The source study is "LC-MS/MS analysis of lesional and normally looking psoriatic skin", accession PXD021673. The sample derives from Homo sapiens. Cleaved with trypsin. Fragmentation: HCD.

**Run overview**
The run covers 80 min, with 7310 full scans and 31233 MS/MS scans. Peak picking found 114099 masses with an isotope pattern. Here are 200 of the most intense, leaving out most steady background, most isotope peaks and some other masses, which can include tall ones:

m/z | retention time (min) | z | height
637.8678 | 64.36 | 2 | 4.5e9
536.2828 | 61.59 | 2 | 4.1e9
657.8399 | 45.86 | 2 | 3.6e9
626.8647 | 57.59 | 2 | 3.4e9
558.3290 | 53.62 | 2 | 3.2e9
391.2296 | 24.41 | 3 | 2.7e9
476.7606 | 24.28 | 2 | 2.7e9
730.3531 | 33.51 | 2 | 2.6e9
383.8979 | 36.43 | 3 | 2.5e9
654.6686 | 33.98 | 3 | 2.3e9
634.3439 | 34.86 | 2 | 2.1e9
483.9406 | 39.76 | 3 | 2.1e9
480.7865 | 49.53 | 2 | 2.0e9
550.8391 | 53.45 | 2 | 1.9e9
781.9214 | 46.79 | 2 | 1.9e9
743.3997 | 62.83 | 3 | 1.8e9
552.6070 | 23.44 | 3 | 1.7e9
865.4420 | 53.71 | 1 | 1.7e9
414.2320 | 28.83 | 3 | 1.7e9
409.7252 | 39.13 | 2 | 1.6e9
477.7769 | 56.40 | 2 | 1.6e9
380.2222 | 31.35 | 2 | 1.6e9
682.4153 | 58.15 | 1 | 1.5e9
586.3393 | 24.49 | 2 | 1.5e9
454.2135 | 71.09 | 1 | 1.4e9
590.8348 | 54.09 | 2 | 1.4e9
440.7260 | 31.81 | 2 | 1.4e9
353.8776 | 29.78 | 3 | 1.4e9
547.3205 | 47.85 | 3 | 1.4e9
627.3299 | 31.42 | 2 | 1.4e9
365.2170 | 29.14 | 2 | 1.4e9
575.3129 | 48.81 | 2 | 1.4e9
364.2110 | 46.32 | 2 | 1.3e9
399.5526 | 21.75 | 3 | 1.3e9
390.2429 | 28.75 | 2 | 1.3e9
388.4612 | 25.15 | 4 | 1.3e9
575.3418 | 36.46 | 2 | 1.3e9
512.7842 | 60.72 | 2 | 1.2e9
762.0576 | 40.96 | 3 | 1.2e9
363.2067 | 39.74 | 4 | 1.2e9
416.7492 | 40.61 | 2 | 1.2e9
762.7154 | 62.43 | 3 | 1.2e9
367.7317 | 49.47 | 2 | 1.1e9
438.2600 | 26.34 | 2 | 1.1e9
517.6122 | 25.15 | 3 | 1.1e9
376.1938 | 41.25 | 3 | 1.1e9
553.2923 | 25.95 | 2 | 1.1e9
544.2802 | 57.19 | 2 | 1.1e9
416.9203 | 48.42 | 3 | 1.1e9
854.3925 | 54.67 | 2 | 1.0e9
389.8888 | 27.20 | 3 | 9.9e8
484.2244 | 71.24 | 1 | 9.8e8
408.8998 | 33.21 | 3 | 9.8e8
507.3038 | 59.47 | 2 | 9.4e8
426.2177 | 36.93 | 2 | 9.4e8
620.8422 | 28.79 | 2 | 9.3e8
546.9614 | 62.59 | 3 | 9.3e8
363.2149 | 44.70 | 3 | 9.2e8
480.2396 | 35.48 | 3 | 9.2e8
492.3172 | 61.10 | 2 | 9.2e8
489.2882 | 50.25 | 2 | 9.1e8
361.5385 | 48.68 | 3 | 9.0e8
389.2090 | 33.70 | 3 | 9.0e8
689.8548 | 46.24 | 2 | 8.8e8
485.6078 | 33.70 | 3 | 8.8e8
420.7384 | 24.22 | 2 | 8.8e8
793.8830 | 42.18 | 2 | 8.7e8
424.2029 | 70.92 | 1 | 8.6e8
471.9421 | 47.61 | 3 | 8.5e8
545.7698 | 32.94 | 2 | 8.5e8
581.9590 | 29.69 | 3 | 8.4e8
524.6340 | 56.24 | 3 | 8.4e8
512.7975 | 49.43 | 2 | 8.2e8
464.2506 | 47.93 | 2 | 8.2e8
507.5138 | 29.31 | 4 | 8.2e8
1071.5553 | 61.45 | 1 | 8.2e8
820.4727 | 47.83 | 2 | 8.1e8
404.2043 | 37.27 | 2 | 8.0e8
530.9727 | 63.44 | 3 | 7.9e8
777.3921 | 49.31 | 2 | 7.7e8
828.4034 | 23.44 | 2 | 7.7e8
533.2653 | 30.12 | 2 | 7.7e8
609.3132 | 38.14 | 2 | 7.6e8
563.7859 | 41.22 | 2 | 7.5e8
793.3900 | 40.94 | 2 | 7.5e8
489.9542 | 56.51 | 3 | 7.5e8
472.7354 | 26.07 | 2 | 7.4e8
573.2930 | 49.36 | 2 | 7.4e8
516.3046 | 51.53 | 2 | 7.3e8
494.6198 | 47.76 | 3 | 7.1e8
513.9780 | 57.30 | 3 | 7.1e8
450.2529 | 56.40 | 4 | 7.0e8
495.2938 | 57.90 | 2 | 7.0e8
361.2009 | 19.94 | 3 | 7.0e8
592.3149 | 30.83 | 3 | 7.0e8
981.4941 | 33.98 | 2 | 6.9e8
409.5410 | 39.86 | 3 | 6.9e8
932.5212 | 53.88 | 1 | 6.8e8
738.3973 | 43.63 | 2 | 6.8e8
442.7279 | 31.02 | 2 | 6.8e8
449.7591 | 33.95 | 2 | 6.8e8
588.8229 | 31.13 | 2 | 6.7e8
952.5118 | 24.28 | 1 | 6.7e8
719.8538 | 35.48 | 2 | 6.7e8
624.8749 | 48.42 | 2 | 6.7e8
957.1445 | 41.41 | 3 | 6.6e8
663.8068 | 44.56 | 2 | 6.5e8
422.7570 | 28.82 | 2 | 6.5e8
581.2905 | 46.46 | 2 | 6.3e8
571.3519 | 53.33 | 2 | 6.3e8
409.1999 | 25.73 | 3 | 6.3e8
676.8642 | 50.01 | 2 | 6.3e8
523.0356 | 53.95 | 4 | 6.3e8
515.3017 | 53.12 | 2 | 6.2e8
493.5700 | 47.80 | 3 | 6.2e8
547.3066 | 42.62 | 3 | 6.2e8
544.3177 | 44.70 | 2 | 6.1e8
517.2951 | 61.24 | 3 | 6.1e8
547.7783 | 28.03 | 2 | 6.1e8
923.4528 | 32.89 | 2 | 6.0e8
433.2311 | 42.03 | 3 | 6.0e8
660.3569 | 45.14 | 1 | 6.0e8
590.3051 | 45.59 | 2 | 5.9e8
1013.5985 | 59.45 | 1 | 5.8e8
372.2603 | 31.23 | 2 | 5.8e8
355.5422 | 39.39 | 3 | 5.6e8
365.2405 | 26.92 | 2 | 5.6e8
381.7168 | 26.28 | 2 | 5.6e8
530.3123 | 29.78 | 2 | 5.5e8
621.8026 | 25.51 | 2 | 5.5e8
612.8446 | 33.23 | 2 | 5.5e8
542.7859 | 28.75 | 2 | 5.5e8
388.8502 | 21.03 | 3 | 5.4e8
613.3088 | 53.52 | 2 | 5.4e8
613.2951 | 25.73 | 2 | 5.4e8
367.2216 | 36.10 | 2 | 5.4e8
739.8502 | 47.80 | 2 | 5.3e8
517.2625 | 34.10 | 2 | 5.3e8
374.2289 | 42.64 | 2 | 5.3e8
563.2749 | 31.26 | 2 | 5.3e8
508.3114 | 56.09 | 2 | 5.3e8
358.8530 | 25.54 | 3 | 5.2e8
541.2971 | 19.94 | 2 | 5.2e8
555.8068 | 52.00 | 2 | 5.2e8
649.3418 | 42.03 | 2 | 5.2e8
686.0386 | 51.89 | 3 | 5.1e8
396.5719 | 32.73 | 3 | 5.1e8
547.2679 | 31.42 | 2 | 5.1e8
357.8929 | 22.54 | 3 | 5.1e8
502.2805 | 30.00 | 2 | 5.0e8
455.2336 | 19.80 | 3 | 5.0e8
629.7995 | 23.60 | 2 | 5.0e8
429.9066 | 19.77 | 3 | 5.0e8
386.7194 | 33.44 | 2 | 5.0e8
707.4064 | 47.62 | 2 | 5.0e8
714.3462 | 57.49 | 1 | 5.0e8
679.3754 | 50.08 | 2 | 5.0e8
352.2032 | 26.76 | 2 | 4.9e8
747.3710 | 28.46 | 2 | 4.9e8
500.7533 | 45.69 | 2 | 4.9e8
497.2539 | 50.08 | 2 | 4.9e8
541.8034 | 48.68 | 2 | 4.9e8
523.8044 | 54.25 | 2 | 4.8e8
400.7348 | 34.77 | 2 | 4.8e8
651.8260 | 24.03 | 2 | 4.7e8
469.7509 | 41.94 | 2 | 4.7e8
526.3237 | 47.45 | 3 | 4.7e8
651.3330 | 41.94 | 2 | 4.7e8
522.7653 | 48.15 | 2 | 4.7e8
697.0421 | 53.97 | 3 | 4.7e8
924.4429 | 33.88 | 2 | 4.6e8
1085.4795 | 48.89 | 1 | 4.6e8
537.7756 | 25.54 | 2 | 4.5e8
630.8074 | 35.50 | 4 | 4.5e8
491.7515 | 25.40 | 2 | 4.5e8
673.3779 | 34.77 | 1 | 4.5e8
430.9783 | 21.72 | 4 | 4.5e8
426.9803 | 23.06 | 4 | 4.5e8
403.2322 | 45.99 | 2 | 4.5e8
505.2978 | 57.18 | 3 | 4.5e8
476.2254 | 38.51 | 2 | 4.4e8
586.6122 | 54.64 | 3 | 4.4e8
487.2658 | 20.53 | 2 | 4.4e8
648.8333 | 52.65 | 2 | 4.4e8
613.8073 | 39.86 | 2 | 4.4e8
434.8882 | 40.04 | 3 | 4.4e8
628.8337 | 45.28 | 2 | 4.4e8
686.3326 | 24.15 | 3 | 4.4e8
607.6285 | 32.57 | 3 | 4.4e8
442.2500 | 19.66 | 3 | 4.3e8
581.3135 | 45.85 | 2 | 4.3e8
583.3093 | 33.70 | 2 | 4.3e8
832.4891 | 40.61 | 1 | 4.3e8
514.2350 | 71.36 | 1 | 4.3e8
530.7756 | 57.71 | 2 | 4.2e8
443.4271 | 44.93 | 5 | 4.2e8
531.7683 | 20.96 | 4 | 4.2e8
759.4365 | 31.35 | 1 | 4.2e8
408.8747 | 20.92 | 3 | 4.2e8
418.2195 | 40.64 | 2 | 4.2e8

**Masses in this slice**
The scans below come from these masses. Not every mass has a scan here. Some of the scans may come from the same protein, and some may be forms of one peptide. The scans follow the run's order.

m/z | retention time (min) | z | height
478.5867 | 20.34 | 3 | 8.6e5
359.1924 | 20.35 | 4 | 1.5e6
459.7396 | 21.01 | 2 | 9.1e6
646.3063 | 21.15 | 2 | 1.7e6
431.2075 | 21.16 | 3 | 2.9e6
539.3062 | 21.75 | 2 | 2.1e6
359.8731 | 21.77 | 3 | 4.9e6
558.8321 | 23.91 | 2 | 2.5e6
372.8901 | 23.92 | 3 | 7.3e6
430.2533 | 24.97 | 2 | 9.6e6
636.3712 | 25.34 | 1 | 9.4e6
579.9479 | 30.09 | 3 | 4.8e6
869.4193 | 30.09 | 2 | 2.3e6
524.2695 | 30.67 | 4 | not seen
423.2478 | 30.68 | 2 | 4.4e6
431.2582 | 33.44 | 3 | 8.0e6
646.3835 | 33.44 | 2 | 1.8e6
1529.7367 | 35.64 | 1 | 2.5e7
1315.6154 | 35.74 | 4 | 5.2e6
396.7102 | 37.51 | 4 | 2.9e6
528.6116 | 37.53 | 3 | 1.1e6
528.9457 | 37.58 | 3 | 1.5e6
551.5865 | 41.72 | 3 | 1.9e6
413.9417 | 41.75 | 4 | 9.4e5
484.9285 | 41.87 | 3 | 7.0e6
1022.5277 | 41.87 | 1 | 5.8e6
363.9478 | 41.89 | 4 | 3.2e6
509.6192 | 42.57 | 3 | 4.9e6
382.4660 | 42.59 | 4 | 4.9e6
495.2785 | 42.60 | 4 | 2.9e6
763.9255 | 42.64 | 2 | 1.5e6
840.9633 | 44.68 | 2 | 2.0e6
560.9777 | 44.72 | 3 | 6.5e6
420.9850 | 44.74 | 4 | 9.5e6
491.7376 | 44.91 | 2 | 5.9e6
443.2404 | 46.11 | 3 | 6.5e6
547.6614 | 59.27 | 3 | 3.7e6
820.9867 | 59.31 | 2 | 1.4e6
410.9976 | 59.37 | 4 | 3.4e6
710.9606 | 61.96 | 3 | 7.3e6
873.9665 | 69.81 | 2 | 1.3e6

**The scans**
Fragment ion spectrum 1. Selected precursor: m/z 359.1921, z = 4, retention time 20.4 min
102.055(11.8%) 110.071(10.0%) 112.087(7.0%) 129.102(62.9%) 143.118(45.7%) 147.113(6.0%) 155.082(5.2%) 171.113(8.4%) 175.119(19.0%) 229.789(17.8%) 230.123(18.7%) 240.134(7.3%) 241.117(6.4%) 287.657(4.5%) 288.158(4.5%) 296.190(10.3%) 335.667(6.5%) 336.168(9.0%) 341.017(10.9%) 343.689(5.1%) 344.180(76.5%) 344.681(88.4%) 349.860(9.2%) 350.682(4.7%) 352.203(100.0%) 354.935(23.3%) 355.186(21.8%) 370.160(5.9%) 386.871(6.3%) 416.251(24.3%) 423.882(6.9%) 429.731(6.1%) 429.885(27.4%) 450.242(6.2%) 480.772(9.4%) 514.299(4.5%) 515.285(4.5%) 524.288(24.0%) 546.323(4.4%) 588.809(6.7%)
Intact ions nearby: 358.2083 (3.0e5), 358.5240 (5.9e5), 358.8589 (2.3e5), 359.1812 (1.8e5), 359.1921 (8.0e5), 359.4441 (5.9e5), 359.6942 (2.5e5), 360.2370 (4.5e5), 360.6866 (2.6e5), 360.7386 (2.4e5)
Candidate peptides: {"KEESEKPRGFAR": "firm"}
From: Chromobox protein homolog 1 (CBX1, P83916)
Assigned peaks:
  102.06 immonium E
  112.09 immonium R-NH3
  175.12 y1
  240.13 b2-H2O
  241.12 b2-NH3
  343.69 y6-NH3++
  349.86 y9+++
  352.20 y6++
  354.94 p-NH3++++
  355.19 p-NH3++++ 13C
  370.16 b3-NH3
  416.25 y7++
  450.24 y4
  480.77 y8++
  515.29 y9-H2O++
  524.29 y9++
  588.81 y10++

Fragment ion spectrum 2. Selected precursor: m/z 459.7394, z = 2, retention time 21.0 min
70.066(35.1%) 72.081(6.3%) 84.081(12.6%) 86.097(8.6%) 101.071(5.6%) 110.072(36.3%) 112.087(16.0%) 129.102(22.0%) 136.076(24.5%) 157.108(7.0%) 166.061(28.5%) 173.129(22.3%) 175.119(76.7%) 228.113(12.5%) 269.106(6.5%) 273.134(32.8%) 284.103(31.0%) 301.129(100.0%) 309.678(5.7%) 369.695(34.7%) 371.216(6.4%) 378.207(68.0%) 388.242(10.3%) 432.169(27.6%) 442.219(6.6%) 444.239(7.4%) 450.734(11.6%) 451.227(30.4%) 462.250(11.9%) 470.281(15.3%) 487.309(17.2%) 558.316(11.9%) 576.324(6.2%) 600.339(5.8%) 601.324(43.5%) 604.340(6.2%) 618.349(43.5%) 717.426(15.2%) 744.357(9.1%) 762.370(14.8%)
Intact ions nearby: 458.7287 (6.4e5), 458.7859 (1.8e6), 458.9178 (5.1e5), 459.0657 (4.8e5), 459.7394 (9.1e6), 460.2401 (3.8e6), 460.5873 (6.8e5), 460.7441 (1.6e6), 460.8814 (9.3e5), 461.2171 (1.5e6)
Candidate peptides: {"YHMVGRR": "firm"}
From: Transforming growth factor-beta-induced protein ig-h3 (TGFBI, Q15582)
Assigned peaks:
  72.08 immonium V
  110.07 immonium H
  112.09 immonium R-NH3
  136.08 immonium Y
  157.11 y1-H2O
  175.12 y1
  269.11 internal-HM
  273.13 a2
  301.13 b2
  309.68 y5++
  369.70 y6-NH3++
  371.22 y3-NH3
  378.21 y6++
  388.24 y3
  432.17 b3
  444.24 internal-MVGR
  450.73 p-H2O++
  451.23 p-NH3++
  470.28 y4-NH3
  487.31 y4
  601.32 y5-NH3
  618.35 y5
  744.36 b6

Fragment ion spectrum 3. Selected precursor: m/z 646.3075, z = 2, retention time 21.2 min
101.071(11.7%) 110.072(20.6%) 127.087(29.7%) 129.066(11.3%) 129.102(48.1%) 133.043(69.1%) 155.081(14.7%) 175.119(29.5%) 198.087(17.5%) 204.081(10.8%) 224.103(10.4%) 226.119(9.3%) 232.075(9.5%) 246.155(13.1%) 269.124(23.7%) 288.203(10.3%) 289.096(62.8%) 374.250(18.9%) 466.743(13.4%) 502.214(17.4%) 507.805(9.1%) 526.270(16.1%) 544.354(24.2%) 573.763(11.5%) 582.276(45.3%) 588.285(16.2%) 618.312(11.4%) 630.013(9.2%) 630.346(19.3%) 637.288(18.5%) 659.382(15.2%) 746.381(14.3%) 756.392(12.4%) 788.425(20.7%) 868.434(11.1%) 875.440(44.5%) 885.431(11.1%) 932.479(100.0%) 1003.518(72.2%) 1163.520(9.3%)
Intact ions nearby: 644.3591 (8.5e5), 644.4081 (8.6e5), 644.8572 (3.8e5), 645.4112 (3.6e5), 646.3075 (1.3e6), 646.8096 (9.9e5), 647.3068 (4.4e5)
Candidate peptides: {"GAC[Carbamidomethyl]AGSEDAVKAR": "firm"}
From: Spectrin alpha chain, non-erythrocytic 1 (SPTAN1, Q13813)
Assigned peaks:
  101.07 a2
  129.07 b2
  133.04 immonium C(cam)
  175.12 y1
  204.08 internal-AC[Carbamidomethyl]-CO
  232.08 internal-AC[Carbamidomethyl]
  246.16 y2
  289.10 b3
  374.25 y3
  466.74 y9++
  544.35 y5
  573.76 y11-NH3++
  582.28 y11++
  659.38 y6
  788.43 y7
  932.48 y9
  1003.52 y10

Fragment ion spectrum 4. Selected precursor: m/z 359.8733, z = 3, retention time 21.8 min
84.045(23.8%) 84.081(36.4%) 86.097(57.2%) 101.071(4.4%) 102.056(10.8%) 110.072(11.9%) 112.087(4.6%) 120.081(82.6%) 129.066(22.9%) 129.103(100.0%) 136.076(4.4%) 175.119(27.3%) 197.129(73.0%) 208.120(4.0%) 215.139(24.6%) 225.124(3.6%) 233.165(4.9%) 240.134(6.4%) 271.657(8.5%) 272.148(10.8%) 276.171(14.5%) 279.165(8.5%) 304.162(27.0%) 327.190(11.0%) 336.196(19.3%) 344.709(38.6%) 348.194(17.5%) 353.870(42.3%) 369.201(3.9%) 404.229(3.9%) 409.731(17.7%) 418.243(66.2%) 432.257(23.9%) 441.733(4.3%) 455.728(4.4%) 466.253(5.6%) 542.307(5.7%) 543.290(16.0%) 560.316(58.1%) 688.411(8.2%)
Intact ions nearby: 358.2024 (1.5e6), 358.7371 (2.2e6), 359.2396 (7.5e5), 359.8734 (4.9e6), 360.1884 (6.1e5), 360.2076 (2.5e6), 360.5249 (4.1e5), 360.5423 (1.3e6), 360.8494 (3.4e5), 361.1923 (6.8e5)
Candidate peptides: {"EIFKQKER": "firm"}
From: Drebrin-like protein (DBNL, Q9UJU6)
Assigned peaks:
  84.05 immonium E-H2O
  84.08 immonium K-NH3
  86.10 immonium L/I
  101.07 immonium Q
  102.06 a1
  112.09 immonium R-NH3
  120.08 immonium F
  175.12 y1
  208.12 y3-NH3++
  215.14 a2
  225.12 b2-H2O
  271.66 y4-H2O++
  272.15 y4-NH3++
  276.17 internal-FK
  279.17 y6+++
  304.16 y2
  336.20 y5-NH3++
  344.71 y5++
  353.87 p-H2O+++
  404.23 internal-FKQ
  409.73 y6-NH3++
  418.24 y6++
  432.26 y3
  542.31 y4-H2O
  543.29 y4-NH3
  560.32 y4
  688.41 y5

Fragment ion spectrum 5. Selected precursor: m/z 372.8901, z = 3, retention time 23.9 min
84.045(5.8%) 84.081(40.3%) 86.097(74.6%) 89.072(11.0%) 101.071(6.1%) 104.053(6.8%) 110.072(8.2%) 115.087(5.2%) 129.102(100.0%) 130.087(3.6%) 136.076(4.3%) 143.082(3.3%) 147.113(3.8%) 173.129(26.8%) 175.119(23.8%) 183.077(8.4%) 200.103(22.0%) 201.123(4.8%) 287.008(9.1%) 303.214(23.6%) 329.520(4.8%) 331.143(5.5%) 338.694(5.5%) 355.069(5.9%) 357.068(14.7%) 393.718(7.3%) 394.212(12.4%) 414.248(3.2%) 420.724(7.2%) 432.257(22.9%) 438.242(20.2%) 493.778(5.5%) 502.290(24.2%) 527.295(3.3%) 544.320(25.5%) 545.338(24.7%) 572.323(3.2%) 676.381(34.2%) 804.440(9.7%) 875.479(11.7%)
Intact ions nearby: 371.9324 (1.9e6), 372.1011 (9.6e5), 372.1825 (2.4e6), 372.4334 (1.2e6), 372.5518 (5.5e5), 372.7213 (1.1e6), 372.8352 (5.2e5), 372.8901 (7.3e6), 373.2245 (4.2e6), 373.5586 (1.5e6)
Candidate peptides: {"LKAQMIEKR": "firm"}
From: Spectrin alpha chain, non-erythrocytic 1 (SPTAN1, Q13813)
Assigned peaks:
  84.05 immonium E-H2O
  84.08 immonium K-NH3
  86.10 immonium L/I
  101.07 immonium Q
  104.05 immonium M
  175.12 y1
  200.10 internal-AQ
  303.21 y2
  331.14 internal-AQM
  338.69 y5++
  393.72 y6-H2O++
  394.21 y6-NH3++
  414.25 y3-H2O
  432.26 y3
  438.24 y7++
  493.78 y8-NH3++
  502.29 y8++
  545.34 y4
  572.32 b5
  676.38 y5
  804.44 y6
  875.48 y7

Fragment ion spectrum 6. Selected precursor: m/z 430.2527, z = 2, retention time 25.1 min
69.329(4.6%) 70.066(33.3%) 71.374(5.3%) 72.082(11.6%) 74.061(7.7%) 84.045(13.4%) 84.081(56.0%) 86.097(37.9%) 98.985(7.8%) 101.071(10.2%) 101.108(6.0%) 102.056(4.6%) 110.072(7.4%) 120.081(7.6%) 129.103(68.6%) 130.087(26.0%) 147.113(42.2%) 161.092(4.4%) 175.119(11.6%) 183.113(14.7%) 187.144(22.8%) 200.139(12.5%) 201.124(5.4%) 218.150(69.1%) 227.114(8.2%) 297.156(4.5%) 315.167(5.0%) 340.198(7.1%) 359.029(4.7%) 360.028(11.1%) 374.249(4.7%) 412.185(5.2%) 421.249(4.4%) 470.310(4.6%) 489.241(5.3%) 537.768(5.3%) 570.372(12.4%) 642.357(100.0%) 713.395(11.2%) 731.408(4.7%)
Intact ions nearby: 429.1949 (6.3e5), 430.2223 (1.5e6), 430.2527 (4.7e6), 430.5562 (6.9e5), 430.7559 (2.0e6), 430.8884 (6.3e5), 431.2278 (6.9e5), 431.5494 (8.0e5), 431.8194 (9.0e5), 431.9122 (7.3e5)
Candidate peptides: {"SRLLGDAK": "good"}
From: Transforming growth factor-beta-induced protein ig-h3 (TGFBI, Q15582)
Assigned peaks:
  84.08 immonium K-NH3
  86.10 immonium L/I
  101.11 immonium K
  129.10 y1-H2O
  130.09 y1-NH3
  147.11 y1
  200.14 y2-H2O
  201.12 y2-NH3
  218.15 y2
  227.11 b2-NH3
  315.17 y3-H2O
  340.20 b3-NH3
  421.25 p-H2O++
  470.31 b4
  642.36 b6
  713.40 b7

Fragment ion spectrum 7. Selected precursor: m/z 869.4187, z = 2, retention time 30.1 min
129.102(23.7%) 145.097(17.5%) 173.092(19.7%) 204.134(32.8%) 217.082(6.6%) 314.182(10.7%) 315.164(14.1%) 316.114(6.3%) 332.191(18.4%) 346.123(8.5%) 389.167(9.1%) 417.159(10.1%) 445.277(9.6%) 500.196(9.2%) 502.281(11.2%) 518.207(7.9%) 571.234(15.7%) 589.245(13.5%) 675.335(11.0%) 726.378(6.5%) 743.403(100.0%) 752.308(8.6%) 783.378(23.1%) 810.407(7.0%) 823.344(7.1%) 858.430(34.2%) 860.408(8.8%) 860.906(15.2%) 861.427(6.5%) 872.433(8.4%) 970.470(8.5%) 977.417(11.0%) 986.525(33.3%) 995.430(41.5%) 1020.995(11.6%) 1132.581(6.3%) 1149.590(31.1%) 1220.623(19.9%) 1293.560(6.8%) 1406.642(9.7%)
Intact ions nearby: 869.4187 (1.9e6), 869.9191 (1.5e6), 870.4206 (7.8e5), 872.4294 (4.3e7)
Candidate peptides: {"TATDEAYKDPSNLQGK": "firm"}
From: Spectrin alpha chain, non-erythrocytic 1 (SPTAN1, Q13813)
Assigned peaks:
  129.10 y1-H2O
  145.10 a2
  173.09 b2
  204.13 y2
  217.08 internal-TD
  314.18 y3-H2O
  315.16 y3-NH3
  316.11 internal-DEA
  332.19 y3
  346.12 internal-TDE
  389.17 b4
  417.16 internal-ATDE
  445.28 y4
  500.20 b5-H2O
  518.21 b5
  571.23 b6-H2O
  589.25 b6
  675.34 y12++
  726.38 y7-NH3
  743.40 y7
  752.31 b7
  783.38 y14++
  858.43 y8
  860.41 p-H2O++
  860.91 p-NH3++
  977.42 b9-H2O
  986.53 y9
  995.43 b9
  1149.59 y10
  1220.62 y11
  1293.56 b12
  1406.64 b13

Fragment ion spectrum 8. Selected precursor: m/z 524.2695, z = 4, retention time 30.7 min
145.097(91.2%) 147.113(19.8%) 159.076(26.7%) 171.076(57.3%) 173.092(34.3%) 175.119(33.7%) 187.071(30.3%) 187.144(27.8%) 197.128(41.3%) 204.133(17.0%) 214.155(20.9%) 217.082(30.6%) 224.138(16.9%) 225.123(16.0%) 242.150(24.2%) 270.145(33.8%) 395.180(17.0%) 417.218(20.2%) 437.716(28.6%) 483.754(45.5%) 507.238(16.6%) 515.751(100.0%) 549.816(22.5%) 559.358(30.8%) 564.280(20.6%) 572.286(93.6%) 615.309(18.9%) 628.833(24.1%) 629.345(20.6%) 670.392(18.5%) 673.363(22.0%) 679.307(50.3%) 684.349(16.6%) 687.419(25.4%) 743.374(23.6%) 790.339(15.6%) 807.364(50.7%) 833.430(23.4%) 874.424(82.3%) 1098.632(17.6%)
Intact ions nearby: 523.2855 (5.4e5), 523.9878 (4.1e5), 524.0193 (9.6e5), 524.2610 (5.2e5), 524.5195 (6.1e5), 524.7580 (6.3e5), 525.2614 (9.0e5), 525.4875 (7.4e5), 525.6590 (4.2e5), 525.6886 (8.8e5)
Candidate peptides: {"TATDEAYKDPSNLQGKVQK as its M+1 isotope": "good"}
From: Spectrin alpha chain, non-erythrocytic 1 (SPTAN1, Q13813)
Assigned peaks:
  145.10 a2
  147.11 y1
  173.09 b2
  549.82 y10++
  559.36 y5
  670.39 y6-NH3
  687.42 y6
  1098.63 y10

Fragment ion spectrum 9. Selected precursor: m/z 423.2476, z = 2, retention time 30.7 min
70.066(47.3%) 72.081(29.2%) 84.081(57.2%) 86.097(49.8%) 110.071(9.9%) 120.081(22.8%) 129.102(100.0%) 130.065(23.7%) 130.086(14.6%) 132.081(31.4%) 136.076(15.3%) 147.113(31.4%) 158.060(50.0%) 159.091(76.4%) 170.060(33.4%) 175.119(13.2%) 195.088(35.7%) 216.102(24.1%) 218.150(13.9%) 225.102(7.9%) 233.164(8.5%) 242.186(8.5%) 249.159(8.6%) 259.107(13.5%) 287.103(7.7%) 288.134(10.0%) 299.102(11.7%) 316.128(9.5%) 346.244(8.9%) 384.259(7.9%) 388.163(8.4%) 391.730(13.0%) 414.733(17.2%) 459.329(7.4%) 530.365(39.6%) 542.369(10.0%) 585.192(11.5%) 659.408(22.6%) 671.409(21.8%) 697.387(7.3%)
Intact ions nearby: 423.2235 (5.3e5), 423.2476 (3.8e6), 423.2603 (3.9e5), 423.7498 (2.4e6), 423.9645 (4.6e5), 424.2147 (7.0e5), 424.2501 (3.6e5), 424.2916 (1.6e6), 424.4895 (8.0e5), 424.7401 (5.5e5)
Candidate peptides: {"WEALKAK": "firm"}
From: Spectrin alpha chain, non-erythrocytic 1 (SPTAN1, Q13813)
Assigned peaks:
  84.08 immonium K-NH3
  86.10 immonium L/I
  129.10 y1-H2O
  130.09 y1-NH3
  147.11 y1
  159.09 immonium W
  218.15 y2
  288.13 a2
  316.13 b2
  346.24 y3
  384.26 internal-ALKA
  414.73 p-NH3++
  459.33 y4
  530.37 y5
  659.41 y6

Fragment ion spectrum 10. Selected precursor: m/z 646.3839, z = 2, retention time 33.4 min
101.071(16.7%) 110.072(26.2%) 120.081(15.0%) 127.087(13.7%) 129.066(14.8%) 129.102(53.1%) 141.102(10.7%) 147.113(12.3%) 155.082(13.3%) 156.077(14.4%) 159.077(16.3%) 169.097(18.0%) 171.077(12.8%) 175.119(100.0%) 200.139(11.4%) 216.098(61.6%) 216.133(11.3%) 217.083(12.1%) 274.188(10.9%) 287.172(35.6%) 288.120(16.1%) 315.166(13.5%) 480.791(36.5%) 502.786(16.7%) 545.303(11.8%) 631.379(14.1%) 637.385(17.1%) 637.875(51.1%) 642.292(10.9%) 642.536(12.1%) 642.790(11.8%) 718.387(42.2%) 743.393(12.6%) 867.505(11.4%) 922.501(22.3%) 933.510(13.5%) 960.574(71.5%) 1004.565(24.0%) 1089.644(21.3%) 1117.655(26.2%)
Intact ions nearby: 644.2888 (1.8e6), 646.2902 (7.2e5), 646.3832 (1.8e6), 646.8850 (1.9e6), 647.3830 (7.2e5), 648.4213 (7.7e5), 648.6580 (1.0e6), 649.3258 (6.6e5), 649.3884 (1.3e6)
Candidate peptides: {"SAGVPSRVIHIR": "firm"}
From: Polypyrimidine tract-binding protein 1 (PTBP1, P26599)
Assigned peaks:
  101.07 internal-AG-CO
  110.07 immonium H
  129.07 internal-AG
  159.08 b2
  175.12 y1
  216.10 b3
  287.17 a4
  315.17 b4
  480.79 y8-NH3++
  502.79 b10++
  637.39 p-H2O++
  637.88 p-NH3++
  867.51 b9
  960.57 y8-NH3
  1004.57 b10
  1117.66 b11

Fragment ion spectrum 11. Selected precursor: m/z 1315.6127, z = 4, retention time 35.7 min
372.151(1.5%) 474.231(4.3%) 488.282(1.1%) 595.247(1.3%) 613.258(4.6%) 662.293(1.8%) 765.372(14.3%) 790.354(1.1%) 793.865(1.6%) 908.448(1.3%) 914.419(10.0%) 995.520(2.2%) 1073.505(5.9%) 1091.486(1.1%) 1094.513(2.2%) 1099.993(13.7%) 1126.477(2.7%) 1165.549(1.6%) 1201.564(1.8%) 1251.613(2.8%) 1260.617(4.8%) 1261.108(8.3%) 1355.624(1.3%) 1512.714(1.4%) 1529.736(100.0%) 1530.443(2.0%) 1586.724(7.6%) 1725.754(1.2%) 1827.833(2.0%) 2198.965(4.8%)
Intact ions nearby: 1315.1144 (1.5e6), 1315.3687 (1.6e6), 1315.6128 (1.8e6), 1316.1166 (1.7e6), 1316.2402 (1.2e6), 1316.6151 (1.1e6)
Candidate peptides: no peptide assigned

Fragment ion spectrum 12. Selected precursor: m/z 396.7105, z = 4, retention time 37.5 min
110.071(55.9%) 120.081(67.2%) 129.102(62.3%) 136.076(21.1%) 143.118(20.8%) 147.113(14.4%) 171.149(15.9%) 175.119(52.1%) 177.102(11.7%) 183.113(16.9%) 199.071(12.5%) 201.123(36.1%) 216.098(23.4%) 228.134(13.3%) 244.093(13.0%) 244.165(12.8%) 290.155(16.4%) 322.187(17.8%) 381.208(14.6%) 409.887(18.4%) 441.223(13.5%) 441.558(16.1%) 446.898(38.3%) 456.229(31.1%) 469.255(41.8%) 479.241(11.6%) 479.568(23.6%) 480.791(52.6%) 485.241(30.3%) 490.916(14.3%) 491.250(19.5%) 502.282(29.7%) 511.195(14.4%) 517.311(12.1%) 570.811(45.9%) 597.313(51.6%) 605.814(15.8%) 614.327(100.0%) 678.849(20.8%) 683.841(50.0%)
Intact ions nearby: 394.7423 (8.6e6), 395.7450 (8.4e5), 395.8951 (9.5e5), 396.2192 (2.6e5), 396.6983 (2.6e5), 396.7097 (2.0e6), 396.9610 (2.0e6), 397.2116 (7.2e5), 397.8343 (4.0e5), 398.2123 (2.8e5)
Candidate peptides: {"LNESHRLHQFFR": "firm"}
From: Spectrin alpha chain, non-erythrocytic 1 (SPTAN1, Q13813)
Assigned peaks:
  110.07 immonium H
  120.08 immonium F
  175.12 y1
  216.10 internal-NE-CO
  228.13 b2
  244.09 internal-NE
  322.19 y2
  409.89 y9+++
  469.26 y3
  490.92 y11+++
  491.25 y11+++ 13C
  502.28 y7++
  570.81 y8++
  597.31 y4
  605.81 y9-NH3++
  614.33 y9++
  678.85 y10++

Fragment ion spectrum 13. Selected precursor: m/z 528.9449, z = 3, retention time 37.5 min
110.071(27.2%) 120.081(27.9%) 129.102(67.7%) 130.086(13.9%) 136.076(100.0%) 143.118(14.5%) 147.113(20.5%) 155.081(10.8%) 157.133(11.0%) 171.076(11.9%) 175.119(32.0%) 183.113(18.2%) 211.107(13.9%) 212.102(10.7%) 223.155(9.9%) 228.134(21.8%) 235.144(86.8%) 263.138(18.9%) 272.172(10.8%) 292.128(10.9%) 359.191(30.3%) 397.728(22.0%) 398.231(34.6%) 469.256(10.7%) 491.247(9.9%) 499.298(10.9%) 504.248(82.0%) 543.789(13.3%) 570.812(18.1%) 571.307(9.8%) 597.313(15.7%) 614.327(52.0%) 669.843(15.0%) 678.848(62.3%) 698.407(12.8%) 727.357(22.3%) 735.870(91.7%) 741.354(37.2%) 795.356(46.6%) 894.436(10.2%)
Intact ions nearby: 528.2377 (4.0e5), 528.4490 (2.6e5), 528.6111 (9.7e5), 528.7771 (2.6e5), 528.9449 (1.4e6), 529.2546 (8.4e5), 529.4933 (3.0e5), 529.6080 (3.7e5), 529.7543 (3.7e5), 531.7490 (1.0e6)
Candidate peptides: {"LNESHRLHQFFR as its M+1 isotope": "firm"}
From: Spectrin alpha chain, non-erythrocytic 1 (SPTAN1, Q13813)
Assigned peaks:
  110.07 immonium H
  120.08 immonium F
  175.12 y1
  211.11 b2-NH3
  228.13 b2
  469.26 y3
  570.81 y8++
  597.31 y4
  614.33 y9++
  669.84 y10-H2O++
  678.85 y10++
  727.36 y11-NH3++
  735.87 y11++

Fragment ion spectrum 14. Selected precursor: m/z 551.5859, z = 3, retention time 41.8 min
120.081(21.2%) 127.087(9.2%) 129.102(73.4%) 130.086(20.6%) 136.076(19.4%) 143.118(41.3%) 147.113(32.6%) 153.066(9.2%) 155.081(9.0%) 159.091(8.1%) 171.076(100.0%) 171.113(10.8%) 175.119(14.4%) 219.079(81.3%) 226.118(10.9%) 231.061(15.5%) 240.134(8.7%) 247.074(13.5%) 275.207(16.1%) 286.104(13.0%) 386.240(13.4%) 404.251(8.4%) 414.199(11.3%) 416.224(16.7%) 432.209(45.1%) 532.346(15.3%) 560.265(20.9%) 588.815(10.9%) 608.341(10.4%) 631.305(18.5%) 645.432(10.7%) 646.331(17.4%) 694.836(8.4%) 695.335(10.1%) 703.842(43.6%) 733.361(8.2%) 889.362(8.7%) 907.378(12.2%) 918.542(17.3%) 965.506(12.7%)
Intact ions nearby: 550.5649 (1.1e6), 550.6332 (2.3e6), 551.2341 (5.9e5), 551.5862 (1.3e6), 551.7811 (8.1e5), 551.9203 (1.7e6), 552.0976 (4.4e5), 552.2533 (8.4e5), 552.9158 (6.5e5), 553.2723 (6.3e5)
Candidate peptides: {"DMDDEESWIKEKK": "firm"}
From: Spectrin alpha chain, non-erythrocytic 1 (SPTAN1, Q13813)
Assigned peaks:
  129.10 y1-H2O
  130.09 y1-NH3
  147.11 y1
  159.09 immonium W
  219.08 a2
  247.07 b2
  275.21 y2
  386.24 y3-H2O
  404.25 y3
  532.35 y4
  588.82 y9++
  645.43 y5
  646.33 y10++
  694.84 y11-H2O++
  695.34 y11-NH3++
  703.84 y11++
  918.54 y7

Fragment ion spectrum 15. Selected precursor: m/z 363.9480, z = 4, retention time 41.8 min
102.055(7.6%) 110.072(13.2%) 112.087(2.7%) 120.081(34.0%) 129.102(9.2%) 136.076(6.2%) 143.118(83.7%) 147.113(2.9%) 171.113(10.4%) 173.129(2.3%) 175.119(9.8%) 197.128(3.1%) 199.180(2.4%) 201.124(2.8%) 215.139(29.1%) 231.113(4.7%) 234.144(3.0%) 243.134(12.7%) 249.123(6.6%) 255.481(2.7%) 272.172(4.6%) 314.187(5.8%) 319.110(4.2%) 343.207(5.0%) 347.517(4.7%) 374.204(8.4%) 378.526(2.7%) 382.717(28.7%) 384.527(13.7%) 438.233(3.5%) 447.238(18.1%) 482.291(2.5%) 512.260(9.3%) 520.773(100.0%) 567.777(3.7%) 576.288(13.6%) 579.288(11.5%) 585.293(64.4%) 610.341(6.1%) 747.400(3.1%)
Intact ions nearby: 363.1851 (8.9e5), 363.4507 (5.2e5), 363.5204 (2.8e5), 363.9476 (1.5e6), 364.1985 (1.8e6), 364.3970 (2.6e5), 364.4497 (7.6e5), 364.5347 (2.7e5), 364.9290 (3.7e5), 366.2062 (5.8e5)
Candidate peptides: {"GLLEFEHQRAPR": "firm"}
From: Neutral alpha-glucosidase AB (GANAB, Q14697)
Assigned peaks:
  102.06 immonium E
  110.07 immonium H
  112.09 immonium R-NH3
  120.08 immonium F
  143.12 a2
  171.11 b2
  175.12 y1
  215.14 internal-LE-CO
  243.13 internal-LE
  255.48 y6+++
  272.17 y2
  314.19 y5++
  343.21 y3
  347.52 y8+++
  374.20 y6-NH3++
  382.72 y6++
  438.23 y7-H2O++
  447.24 y7++
  512.26 y8-NH3++
  520.77 y8++
  576.29 y9-H2O++
  585.29 y9++
  610.34 y5-NH3
  747.40 y6-NH3

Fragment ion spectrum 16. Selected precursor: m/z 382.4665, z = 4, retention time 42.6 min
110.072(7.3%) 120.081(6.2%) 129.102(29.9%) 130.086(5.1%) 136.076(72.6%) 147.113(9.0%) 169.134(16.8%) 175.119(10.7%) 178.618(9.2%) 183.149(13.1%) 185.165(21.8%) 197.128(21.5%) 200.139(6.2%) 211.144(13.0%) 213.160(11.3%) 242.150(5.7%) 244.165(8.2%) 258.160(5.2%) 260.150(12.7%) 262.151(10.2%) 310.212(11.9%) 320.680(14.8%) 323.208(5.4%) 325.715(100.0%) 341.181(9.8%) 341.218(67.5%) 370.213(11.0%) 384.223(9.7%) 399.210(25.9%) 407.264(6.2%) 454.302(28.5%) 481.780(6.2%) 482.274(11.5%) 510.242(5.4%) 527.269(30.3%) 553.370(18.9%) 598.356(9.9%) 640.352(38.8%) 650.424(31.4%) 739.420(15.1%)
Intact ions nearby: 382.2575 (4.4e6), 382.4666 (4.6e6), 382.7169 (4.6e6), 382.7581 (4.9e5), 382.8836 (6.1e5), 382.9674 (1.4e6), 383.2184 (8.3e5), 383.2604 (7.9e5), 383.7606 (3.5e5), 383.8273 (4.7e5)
Candidate peptides: {"AKSPYQLVLQHSR": "firm"}
From: Transforming growth factor-beta-induced protein ig-h3 (TGFBI, Q15582)
Assigned peaks:
  110.07 immonium H
  136.08 immonium Y
  175.12 y1
  200.14 b2
  262.15 y2
  320.68 y5++
  341.22 internal-QLV
  370.21 y6++
  384.22 b4
  399.21 y3
  454.30 internal-QLVL
  481.78 y8-H2O++
  482.27 y8-NH3++
  510.24 y4-NH3
  527.27 y4
  640.35 y5
  739.42 y6

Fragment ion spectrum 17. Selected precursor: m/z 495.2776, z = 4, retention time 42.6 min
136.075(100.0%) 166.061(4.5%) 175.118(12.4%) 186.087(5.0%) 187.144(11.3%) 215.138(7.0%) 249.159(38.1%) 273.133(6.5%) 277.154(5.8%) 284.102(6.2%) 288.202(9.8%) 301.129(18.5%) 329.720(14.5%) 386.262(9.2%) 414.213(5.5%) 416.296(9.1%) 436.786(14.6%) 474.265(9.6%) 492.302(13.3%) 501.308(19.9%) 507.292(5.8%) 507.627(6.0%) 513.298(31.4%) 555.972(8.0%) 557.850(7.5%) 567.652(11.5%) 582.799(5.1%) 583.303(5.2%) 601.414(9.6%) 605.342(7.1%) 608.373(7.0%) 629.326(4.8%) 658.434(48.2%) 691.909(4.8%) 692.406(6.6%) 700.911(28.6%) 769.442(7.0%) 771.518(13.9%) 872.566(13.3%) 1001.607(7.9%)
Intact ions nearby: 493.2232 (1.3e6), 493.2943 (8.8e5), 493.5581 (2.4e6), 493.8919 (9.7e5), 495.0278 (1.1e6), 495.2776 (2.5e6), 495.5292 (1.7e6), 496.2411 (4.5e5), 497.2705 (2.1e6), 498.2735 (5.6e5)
Candidate peptides: {"YLYHGQTLETLGGKKLR as its M+1 isotope": "firm"}
From: Transforming growth factor-beta-induced protein ig-h3 (TGFBI, Q15582)
Assigned peaks:
  136.08 immonium Y
  175.12 y1
  186.09 internal-GQ
  187.14 internal-TL-CO
  215.14 internal-TL
  249.16 a2
  273.13 internal-YH-CO
  277.15 b2
  288.20 y2
  301.13 internal-YH
  329.72 y6++
  386.26 y7++
  414.21 internal-LYH
  416.30 y3
  436.79 y8++
  492.30 y9-H2O++
  501.31 y9++
  513.30 y14+++
  557.85 y10++
  567.65 y15+++
  601.41 y5
  605.34 y16+++
  608.37 y11++
  658.43 y6
  691.91 y13-H2O++
  692.41 y13-NH3++
  700.91 y13++
  769.44 y14++
  771.52 y7
  872.57 y8
  1001.61 y9

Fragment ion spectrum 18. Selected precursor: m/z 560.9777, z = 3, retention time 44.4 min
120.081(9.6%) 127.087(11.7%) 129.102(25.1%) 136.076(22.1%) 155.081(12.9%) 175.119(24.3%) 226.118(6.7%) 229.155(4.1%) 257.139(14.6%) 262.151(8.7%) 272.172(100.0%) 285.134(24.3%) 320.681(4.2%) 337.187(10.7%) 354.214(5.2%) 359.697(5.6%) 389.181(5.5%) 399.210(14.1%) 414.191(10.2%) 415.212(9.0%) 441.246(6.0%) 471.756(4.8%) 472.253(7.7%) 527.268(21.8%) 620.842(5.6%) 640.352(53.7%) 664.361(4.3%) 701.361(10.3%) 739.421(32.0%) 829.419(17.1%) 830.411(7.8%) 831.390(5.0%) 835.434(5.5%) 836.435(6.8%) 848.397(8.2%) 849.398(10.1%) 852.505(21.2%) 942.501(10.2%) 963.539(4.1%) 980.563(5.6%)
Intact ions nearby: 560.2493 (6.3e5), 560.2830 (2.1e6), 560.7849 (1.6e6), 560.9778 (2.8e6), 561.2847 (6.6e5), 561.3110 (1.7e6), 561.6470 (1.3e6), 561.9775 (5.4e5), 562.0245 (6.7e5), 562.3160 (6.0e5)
Compared with scan 16, the neutral mass is about 154.07 Da heavier. The peaks in common include that scan's y1, y2, y3, y4, y5, y5++ and y6. Moved by the same mass: that scan's b2 to 354.21 (b4 here).
Candidate peptides: {"GPAKSPYQLVLQHSR": "firm"}
From: Transforming growth factor-beta-induced protein ig-h3 (TGFBI, Q15582)
Assigned peaks:
  127.09 a2
  136.08 immonium Y
  155.08 b2
  175.12 y1
  226.12 b3
  262.15 y2
  320.68 y5++
  337.19 b4-NH3
  354.21 b4
  389.18 internal-PYQ
  399.21 y3
  415.21 b8++
  441.25 b5
  471.76 b9++
  527.27 y4
  620.84 y10++
  640.35 y5
  664.36 y11++
  701.36 b7
  739.42 y6
  829.42 b8
  852.51 y7
  942.50 b9
  963.54 y8-NH3
  980.56 y8

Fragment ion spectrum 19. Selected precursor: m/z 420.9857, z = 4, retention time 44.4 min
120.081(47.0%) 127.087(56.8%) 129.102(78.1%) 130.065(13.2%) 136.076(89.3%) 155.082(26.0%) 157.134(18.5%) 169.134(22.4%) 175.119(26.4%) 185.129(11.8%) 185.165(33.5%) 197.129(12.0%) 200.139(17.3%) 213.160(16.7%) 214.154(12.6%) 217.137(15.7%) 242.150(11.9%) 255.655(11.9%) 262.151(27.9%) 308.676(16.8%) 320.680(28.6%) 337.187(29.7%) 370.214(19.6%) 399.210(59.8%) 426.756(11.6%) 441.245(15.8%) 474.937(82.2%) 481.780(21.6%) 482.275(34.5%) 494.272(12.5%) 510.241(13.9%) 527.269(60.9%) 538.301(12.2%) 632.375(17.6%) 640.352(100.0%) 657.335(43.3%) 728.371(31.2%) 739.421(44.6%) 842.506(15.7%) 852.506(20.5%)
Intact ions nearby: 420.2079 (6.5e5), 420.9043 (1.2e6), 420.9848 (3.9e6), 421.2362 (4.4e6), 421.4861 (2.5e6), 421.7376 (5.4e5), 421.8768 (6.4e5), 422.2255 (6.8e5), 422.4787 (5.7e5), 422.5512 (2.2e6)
Same neutral mass as scan 18, in a different charge state and at about the same time. Recurring here: that scan's y1, y2, y3, y4, y5, y5++, y6 and y7.
Candidate peptides: {"GPAKSPYQLVLQHSR": "firm"}
From: Transforming growth factor-beta-induced protein ig-h3 (TGFBI, Q15582)
Assigned peaks:
  127.09 a2
  136.08 immonium Y
  155.08 b2
  175.12 y1
  185.17 internal-LV-CO
  200.14 internal-AK
  213.16 internal-LV
  214.15 internal-QL-CO
  242.15 internal-QL
  262.15 y2
  320.68 y5++
  337.19 b4-NH3
  370.21 y6++
  399.21 y3
  426.76 y7++
  441.25 b5
  481.78 y8-H2O++
  482.28 y8-NH3++
  510.24 y4-NH3
  527.27 y4
  538.30 b6
  640.35 y5
  739.42 y6
  852.51 y7

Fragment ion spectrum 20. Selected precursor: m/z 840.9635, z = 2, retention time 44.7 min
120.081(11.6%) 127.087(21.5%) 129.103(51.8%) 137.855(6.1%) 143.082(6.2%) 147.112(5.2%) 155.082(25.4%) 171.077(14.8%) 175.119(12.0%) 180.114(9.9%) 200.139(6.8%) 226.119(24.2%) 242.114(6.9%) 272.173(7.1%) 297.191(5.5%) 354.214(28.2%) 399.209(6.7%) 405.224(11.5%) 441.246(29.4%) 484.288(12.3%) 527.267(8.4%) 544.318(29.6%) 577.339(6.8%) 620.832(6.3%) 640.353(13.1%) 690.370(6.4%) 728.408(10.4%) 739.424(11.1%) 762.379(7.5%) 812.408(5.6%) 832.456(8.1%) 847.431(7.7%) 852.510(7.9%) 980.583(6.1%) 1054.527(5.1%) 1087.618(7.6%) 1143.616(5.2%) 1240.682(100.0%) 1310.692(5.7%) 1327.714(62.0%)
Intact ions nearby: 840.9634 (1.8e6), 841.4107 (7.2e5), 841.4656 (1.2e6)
Same neutral mass as scan 18, at another charge and at about the same time. Shared peaks include scan 18's b4, b5, y1, y3, y4, y5, y6 and y7.
Candidate peptides: {"GPAKSPYQLVLQHSR": "firm"}
From: Transforming growth factor-beta-induced protein ig-h3 (TGFBI, Q15582)
Assigned peaks:
  127.09 a2
  155.08 b2
  175.12 y1
  200.14 internal-AK
  226.12 b3
  297.19 internal-PAK
  354.21 b4
  399.21 y3
  441.25 b5
  527.27 y4
  640.35 y5
  728.41 y12++
  739.42 y6
  832.46 p-NH3++
  852.51 y7
  1240.68 y10
  1310.69 y11-NH3
  1327.71 y11

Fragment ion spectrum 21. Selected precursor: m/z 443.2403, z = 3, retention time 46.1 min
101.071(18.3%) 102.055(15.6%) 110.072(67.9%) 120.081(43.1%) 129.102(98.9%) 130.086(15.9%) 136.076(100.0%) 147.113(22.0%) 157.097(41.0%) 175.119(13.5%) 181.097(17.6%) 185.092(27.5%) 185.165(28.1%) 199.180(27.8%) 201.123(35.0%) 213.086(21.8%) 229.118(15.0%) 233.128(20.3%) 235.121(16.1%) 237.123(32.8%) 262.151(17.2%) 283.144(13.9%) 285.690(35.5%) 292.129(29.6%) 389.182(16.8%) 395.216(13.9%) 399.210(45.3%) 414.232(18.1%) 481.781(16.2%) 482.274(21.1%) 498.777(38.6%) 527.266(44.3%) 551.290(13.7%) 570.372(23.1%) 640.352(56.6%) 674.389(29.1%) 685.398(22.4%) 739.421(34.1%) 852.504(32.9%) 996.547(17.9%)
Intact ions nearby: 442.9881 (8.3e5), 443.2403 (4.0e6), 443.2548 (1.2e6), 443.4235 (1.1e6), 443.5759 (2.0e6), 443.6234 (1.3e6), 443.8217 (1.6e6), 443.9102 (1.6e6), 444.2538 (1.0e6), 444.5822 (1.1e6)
Relative to scan 16, this peptide measures about 199.14 Da lighter. Recurring here: scan 16's y1, y2, y3, y4, y5 and y6. Moved by the same mass: scan 16's b4 to 185.09 (b2 here).
Candidate peptides: {"SPYQLVLQHSR": "firm"}
From: Transforming growth factor-beta-induced protein ig-h3 (TGFBI, Q15582)
Assigned peaks:
  101.07 immonium Q
  110.07 immonium H
  136.08 immonium Y
  157.10 a2
  175.12 y1
  185.09 b2
  262.15 y2
  292.13 internal-YQ
  389.18 internal-PYQ
  399.21 y3
  414.23 y10+++
  481.78 y8-H2O++
  482.27 y8-NH3++
  527.27 y4
  640.35 y5
  739.42 y6
  852.50 y7

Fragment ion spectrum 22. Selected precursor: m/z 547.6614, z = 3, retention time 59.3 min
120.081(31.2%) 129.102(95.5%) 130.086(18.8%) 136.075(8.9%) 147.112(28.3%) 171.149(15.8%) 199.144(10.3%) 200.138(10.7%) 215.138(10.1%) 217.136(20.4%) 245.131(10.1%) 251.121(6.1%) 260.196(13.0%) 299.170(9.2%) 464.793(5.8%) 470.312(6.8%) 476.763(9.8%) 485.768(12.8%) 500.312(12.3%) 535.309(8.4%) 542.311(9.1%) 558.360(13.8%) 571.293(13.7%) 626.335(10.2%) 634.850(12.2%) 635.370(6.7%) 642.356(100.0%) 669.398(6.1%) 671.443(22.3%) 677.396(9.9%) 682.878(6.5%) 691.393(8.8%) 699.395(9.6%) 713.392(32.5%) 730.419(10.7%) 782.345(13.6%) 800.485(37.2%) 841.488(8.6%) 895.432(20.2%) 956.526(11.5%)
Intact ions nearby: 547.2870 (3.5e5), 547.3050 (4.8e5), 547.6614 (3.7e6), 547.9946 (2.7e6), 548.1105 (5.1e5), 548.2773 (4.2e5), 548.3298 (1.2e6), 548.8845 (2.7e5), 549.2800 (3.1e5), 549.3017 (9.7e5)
Compared with scan 6, the neutral mass is about 781.47 Da heavier. The peaks in common include that scan's b4, b6, b7 and y1.
Candidate peptides: {"SRLLGDAKELANILK": "firm"}
From: Transforming growth factor-beta-induced protein ig-h3 (TGFBI, Q15582)
Assigned peaks:
  129.10 y1-H2O
  130.09 y1-NH3
  147.11 y1
  200.14 internal-AK
  260.20 y2
  299.17 internal-LAN
  464.79 y8++
  470.31 b4
  476.76 b9-H2O++
  485.77 b9++
  500.31 y9++
  542.31 b10++
  558.36 y5
  626.34 b12-NH3++
  634.85 b12++
  642.36 b6
  671.44 y6
  682.88 b13-NH3++
  691.39 b13++
  713.39 b7
  800.49 y7
  841.49 b8

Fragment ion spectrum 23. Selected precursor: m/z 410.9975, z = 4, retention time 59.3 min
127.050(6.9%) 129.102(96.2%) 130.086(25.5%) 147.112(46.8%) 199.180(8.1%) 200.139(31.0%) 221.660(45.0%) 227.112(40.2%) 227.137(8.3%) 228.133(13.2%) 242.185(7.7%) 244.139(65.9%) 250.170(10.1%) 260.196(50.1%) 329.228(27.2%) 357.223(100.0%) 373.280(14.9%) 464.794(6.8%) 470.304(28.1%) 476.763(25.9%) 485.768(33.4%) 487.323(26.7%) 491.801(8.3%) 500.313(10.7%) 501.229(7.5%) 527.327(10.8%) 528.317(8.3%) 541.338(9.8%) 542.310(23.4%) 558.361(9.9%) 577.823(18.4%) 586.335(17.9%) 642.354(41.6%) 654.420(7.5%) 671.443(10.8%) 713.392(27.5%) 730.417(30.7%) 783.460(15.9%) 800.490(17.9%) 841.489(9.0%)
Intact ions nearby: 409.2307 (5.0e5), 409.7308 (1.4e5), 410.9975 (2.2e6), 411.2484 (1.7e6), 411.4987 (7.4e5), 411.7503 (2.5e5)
Same neutral mass as scan 22, in a different charge state and at about the same time. The peaks in common include scan 22's b10++, y1, y2, y5, y6, y7, y8++ and y9++.
Candidate peptides: {"SRLLGDAKELANILK": "firm"}
From: Transforming growth factor-beta-induced protein ig-h3 (TGFBI, Q15582)
Assigned peaks:
  129.10 y1-H2O
  130.09 y1-NH3
  147.11 y1
  200.14 internal-AK
  227.11 b2-NH3
  228.13 internal-NI
  242.19 y2-H2O
  244.14 b2
  260.20 y2
  329.23 a3
  357.22 b3
  373.28 y3
  464.79 y8++
  470.30 b4
  476.76 b9-H2O++
  485.77 b9++
  487.32 y4
  491.80 y9-NH3++
  500.31 y9++
  527.33 b5
  541.34 y5-NH3
  542.31 b10++
  558.36 y5
  577.82 b11++
  586.34 y11++
  642.35 b6
  654.42 y6-NH3
  671.44 y6
  713.39 b7
  783.46 y7-NH3
  800.49 y7
  841.49 b8

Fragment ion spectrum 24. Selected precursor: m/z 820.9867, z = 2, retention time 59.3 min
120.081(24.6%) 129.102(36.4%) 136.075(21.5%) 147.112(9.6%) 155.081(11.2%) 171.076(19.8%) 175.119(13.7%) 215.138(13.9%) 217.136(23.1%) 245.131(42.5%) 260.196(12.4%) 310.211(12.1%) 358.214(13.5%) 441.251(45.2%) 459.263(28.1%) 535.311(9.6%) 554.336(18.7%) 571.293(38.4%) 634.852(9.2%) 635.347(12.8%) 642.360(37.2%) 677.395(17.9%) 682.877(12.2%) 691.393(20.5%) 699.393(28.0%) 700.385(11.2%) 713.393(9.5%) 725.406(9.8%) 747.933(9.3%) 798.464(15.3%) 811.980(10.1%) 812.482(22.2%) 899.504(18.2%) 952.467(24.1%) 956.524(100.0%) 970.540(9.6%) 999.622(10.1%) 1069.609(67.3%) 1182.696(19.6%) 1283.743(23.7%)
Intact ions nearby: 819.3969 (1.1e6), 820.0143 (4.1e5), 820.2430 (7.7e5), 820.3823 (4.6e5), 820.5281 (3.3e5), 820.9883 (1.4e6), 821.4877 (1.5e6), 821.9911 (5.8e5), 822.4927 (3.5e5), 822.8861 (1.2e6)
The same neutral mass as scan 23, at another charge and at about the same time. Shared peaks include that scan's b6, b7, y1 and y2.
Candidate peptides: {"SRLLGDAKELANILK": "good"}
From: Transforming growth factor-beta-induced protein ig-h3 (TGFBI, Q15582)
Assigned peaks:
  129.10 y1-H2O
  147.11 y1
  260.20 y2
  634.85 b12++
  642.36 b6
  682.88 b13-NH3++
  691.39 b13++
  713.39 b7
  747.93 b14++
  811.98 p-H2O++
  812.48 p-NH3++
  970.54 b9
  999.62 y9

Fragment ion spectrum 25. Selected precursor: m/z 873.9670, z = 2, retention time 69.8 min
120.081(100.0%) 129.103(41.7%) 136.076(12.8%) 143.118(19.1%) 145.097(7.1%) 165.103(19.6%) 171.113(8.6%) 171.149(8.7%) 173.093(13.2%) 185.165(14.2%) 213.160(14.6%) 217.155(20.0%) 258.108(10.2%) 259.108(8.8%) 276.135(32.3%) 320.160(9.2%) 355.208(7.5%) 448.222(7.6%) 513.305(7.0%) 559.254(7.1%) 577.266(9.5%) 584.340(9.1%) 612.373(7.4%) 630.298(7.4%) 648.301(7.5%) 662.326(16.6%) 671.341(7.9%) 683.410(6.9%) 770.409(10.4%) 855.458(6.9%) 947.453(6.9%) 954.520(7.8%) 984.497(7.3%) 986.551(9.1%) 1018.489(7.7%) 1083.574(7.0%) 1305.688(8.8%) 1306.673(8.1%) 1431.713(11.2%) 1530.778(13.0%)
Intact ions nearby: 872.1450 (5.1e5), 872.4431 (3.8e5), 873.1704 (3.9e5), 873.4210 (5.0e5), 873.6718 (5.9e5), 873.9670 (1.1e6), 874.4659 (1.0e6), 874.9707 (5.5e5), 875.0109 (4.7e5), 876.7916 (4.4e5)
Candidate peptides: {"TAFQEALDAAGDKLVVV": "firm"}
From: Thioredoxin (TXN, P10599)
Assigned peaks:
  120.08 immonium F
  145.10 a2
  173.09 b2
  185.17 internal-LV-CO
  213.16 internal-LV
  217.16 y2
  258.11 internal-QE
  276.14 internal-FQ
  320.16 b3
  448.22 b4
  559.25 b5-H2O
  577.27 b5
  630.30 b6-H2O
  648.30 b6
  947.45 b9
  986.55 y10
  1018.49 b10
  1431.71 b14
  1530.78 b15

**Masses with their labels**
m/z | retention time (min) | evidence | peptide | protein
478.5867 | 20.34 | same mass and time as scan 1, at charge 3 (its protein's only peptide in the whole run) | KEESEKPRGFAR | CBX1 (rests on one peptide)
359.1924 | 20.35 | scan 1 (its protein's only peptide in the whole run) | KEESEKPRGFAR | CBX1 (rests on one peptide)
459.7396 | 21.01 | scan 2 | YHMVGRR | TGFBI
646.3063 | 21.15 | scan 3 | GAC[Carbamidomethyl]AGSEDAVKAR | SPTAN1
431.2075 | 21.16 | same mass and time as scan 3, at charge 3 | GAC[Carbamidomethyl]AGSEDAVKAR | SPTAN1
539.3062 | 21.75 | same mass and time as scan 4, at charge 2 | EIFKQKER | DBNL
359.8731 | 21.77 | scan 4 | EIFKQKER | DBNL
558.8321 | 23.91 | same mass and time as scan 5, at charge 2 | LKAQMIEKR | SPTAN1
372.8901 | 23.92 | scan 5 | LKAQMIEKR | SPTAN1
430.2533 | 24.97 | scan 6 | SRLLGDAK | TGFBI
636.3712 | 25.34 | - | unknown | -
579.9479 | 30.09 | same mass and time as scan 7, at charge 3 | TATDEAYKDPSNLQGK | SPTAN1
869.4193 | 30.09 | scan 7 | TATDEAYKDPSNLQGK | SPTAN1
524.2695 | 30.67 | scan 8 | TATDEAYKDPSNLQGKVQK as its M+1 isotope | SPTAN1
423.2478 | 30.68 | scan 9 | WEALKAK | SPTAN1
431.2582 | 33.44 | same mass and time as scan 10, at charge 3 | SAGVPSRVIHIR | PTBP1
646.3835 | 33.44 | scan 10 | SAGVPSRVIHIR | PTBP1
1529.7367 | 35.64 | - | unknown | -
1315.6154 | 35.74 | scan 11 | unknown | -
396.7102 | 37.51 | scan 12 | LNESHRLHQFFR | SPTAN1
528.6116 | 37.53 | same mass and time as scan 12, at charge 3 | LNESHRLHQFFR | SPTAN1
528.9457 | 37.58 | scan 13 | LNESHRLHQFFR as its M+1 isotope | SPTAN1
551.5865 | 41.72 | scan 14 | DMDDEESWIKEKK | SPTAN1
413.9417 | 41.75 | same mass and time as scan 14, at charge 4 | DMDDEESWIKEKK | SPTAN1
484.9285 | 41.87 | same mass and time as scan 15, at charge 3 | GLLEFEHQRAPR | GANAB
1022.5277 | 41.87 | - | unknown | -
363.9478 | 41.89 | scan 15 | GLLEFEHQRAPR | GANAB
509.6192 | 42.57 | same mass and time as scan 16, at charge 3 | AKSPYQLVLQHSR | TGFBI
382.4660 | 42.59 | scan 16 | AKSPYQLVLQHSR | TGFBI
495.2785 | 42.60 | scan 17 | YLYHGQTLETLGGKKLR as its M+1 isotope | TGFBI
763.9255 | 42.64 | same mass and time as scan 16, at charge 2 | AKSPYQLVLQHSR | TGFBI
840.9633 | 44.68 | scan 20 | GPAKSPYQLVLQHSR | TGFBI
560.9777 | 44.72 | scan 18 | GPAKSPYQLVLQHSR | TGFBI
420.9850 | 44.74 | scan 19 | GPAKSPYQLVLQHSR | TGFBI
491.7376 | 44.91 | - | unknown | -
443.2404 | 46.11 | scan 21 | SPYQLVLQHSR | TGFBI
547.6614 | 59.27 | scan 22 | SRLLGDAKELANILK | TGFBI
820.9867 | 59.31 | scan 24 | SRLLGDAKELANILK | TGFBI
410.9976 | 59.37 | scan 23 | SRLLGDAKELANILK | TGFBI
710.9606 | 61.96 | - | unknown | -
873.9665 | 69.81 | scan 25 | TAFQEALDAAGDKLVVV | TXN

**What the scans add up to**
- Scans 2, 6, 16, 17, 18, 19, 20, 21, 22, 23 and 24: 7 peptides of Transforming growth factor-beta-induced protein ig-h3 (TGFBI, Q15582). These scans cover residues 24-38, 173-179, 448-464 and 556-570 of its 683 residues.
- Scans 3, 5, 7, 8, 9, 12, 13 and 14: 7 peptides of Spectrin alpha chain, non-erythrocytic 1 (SPTAN1, Q13813). These scans cover residues 595-613, 872-878, 1536-1544, 1620-1632 and 1760-1784 of its 2472 residues.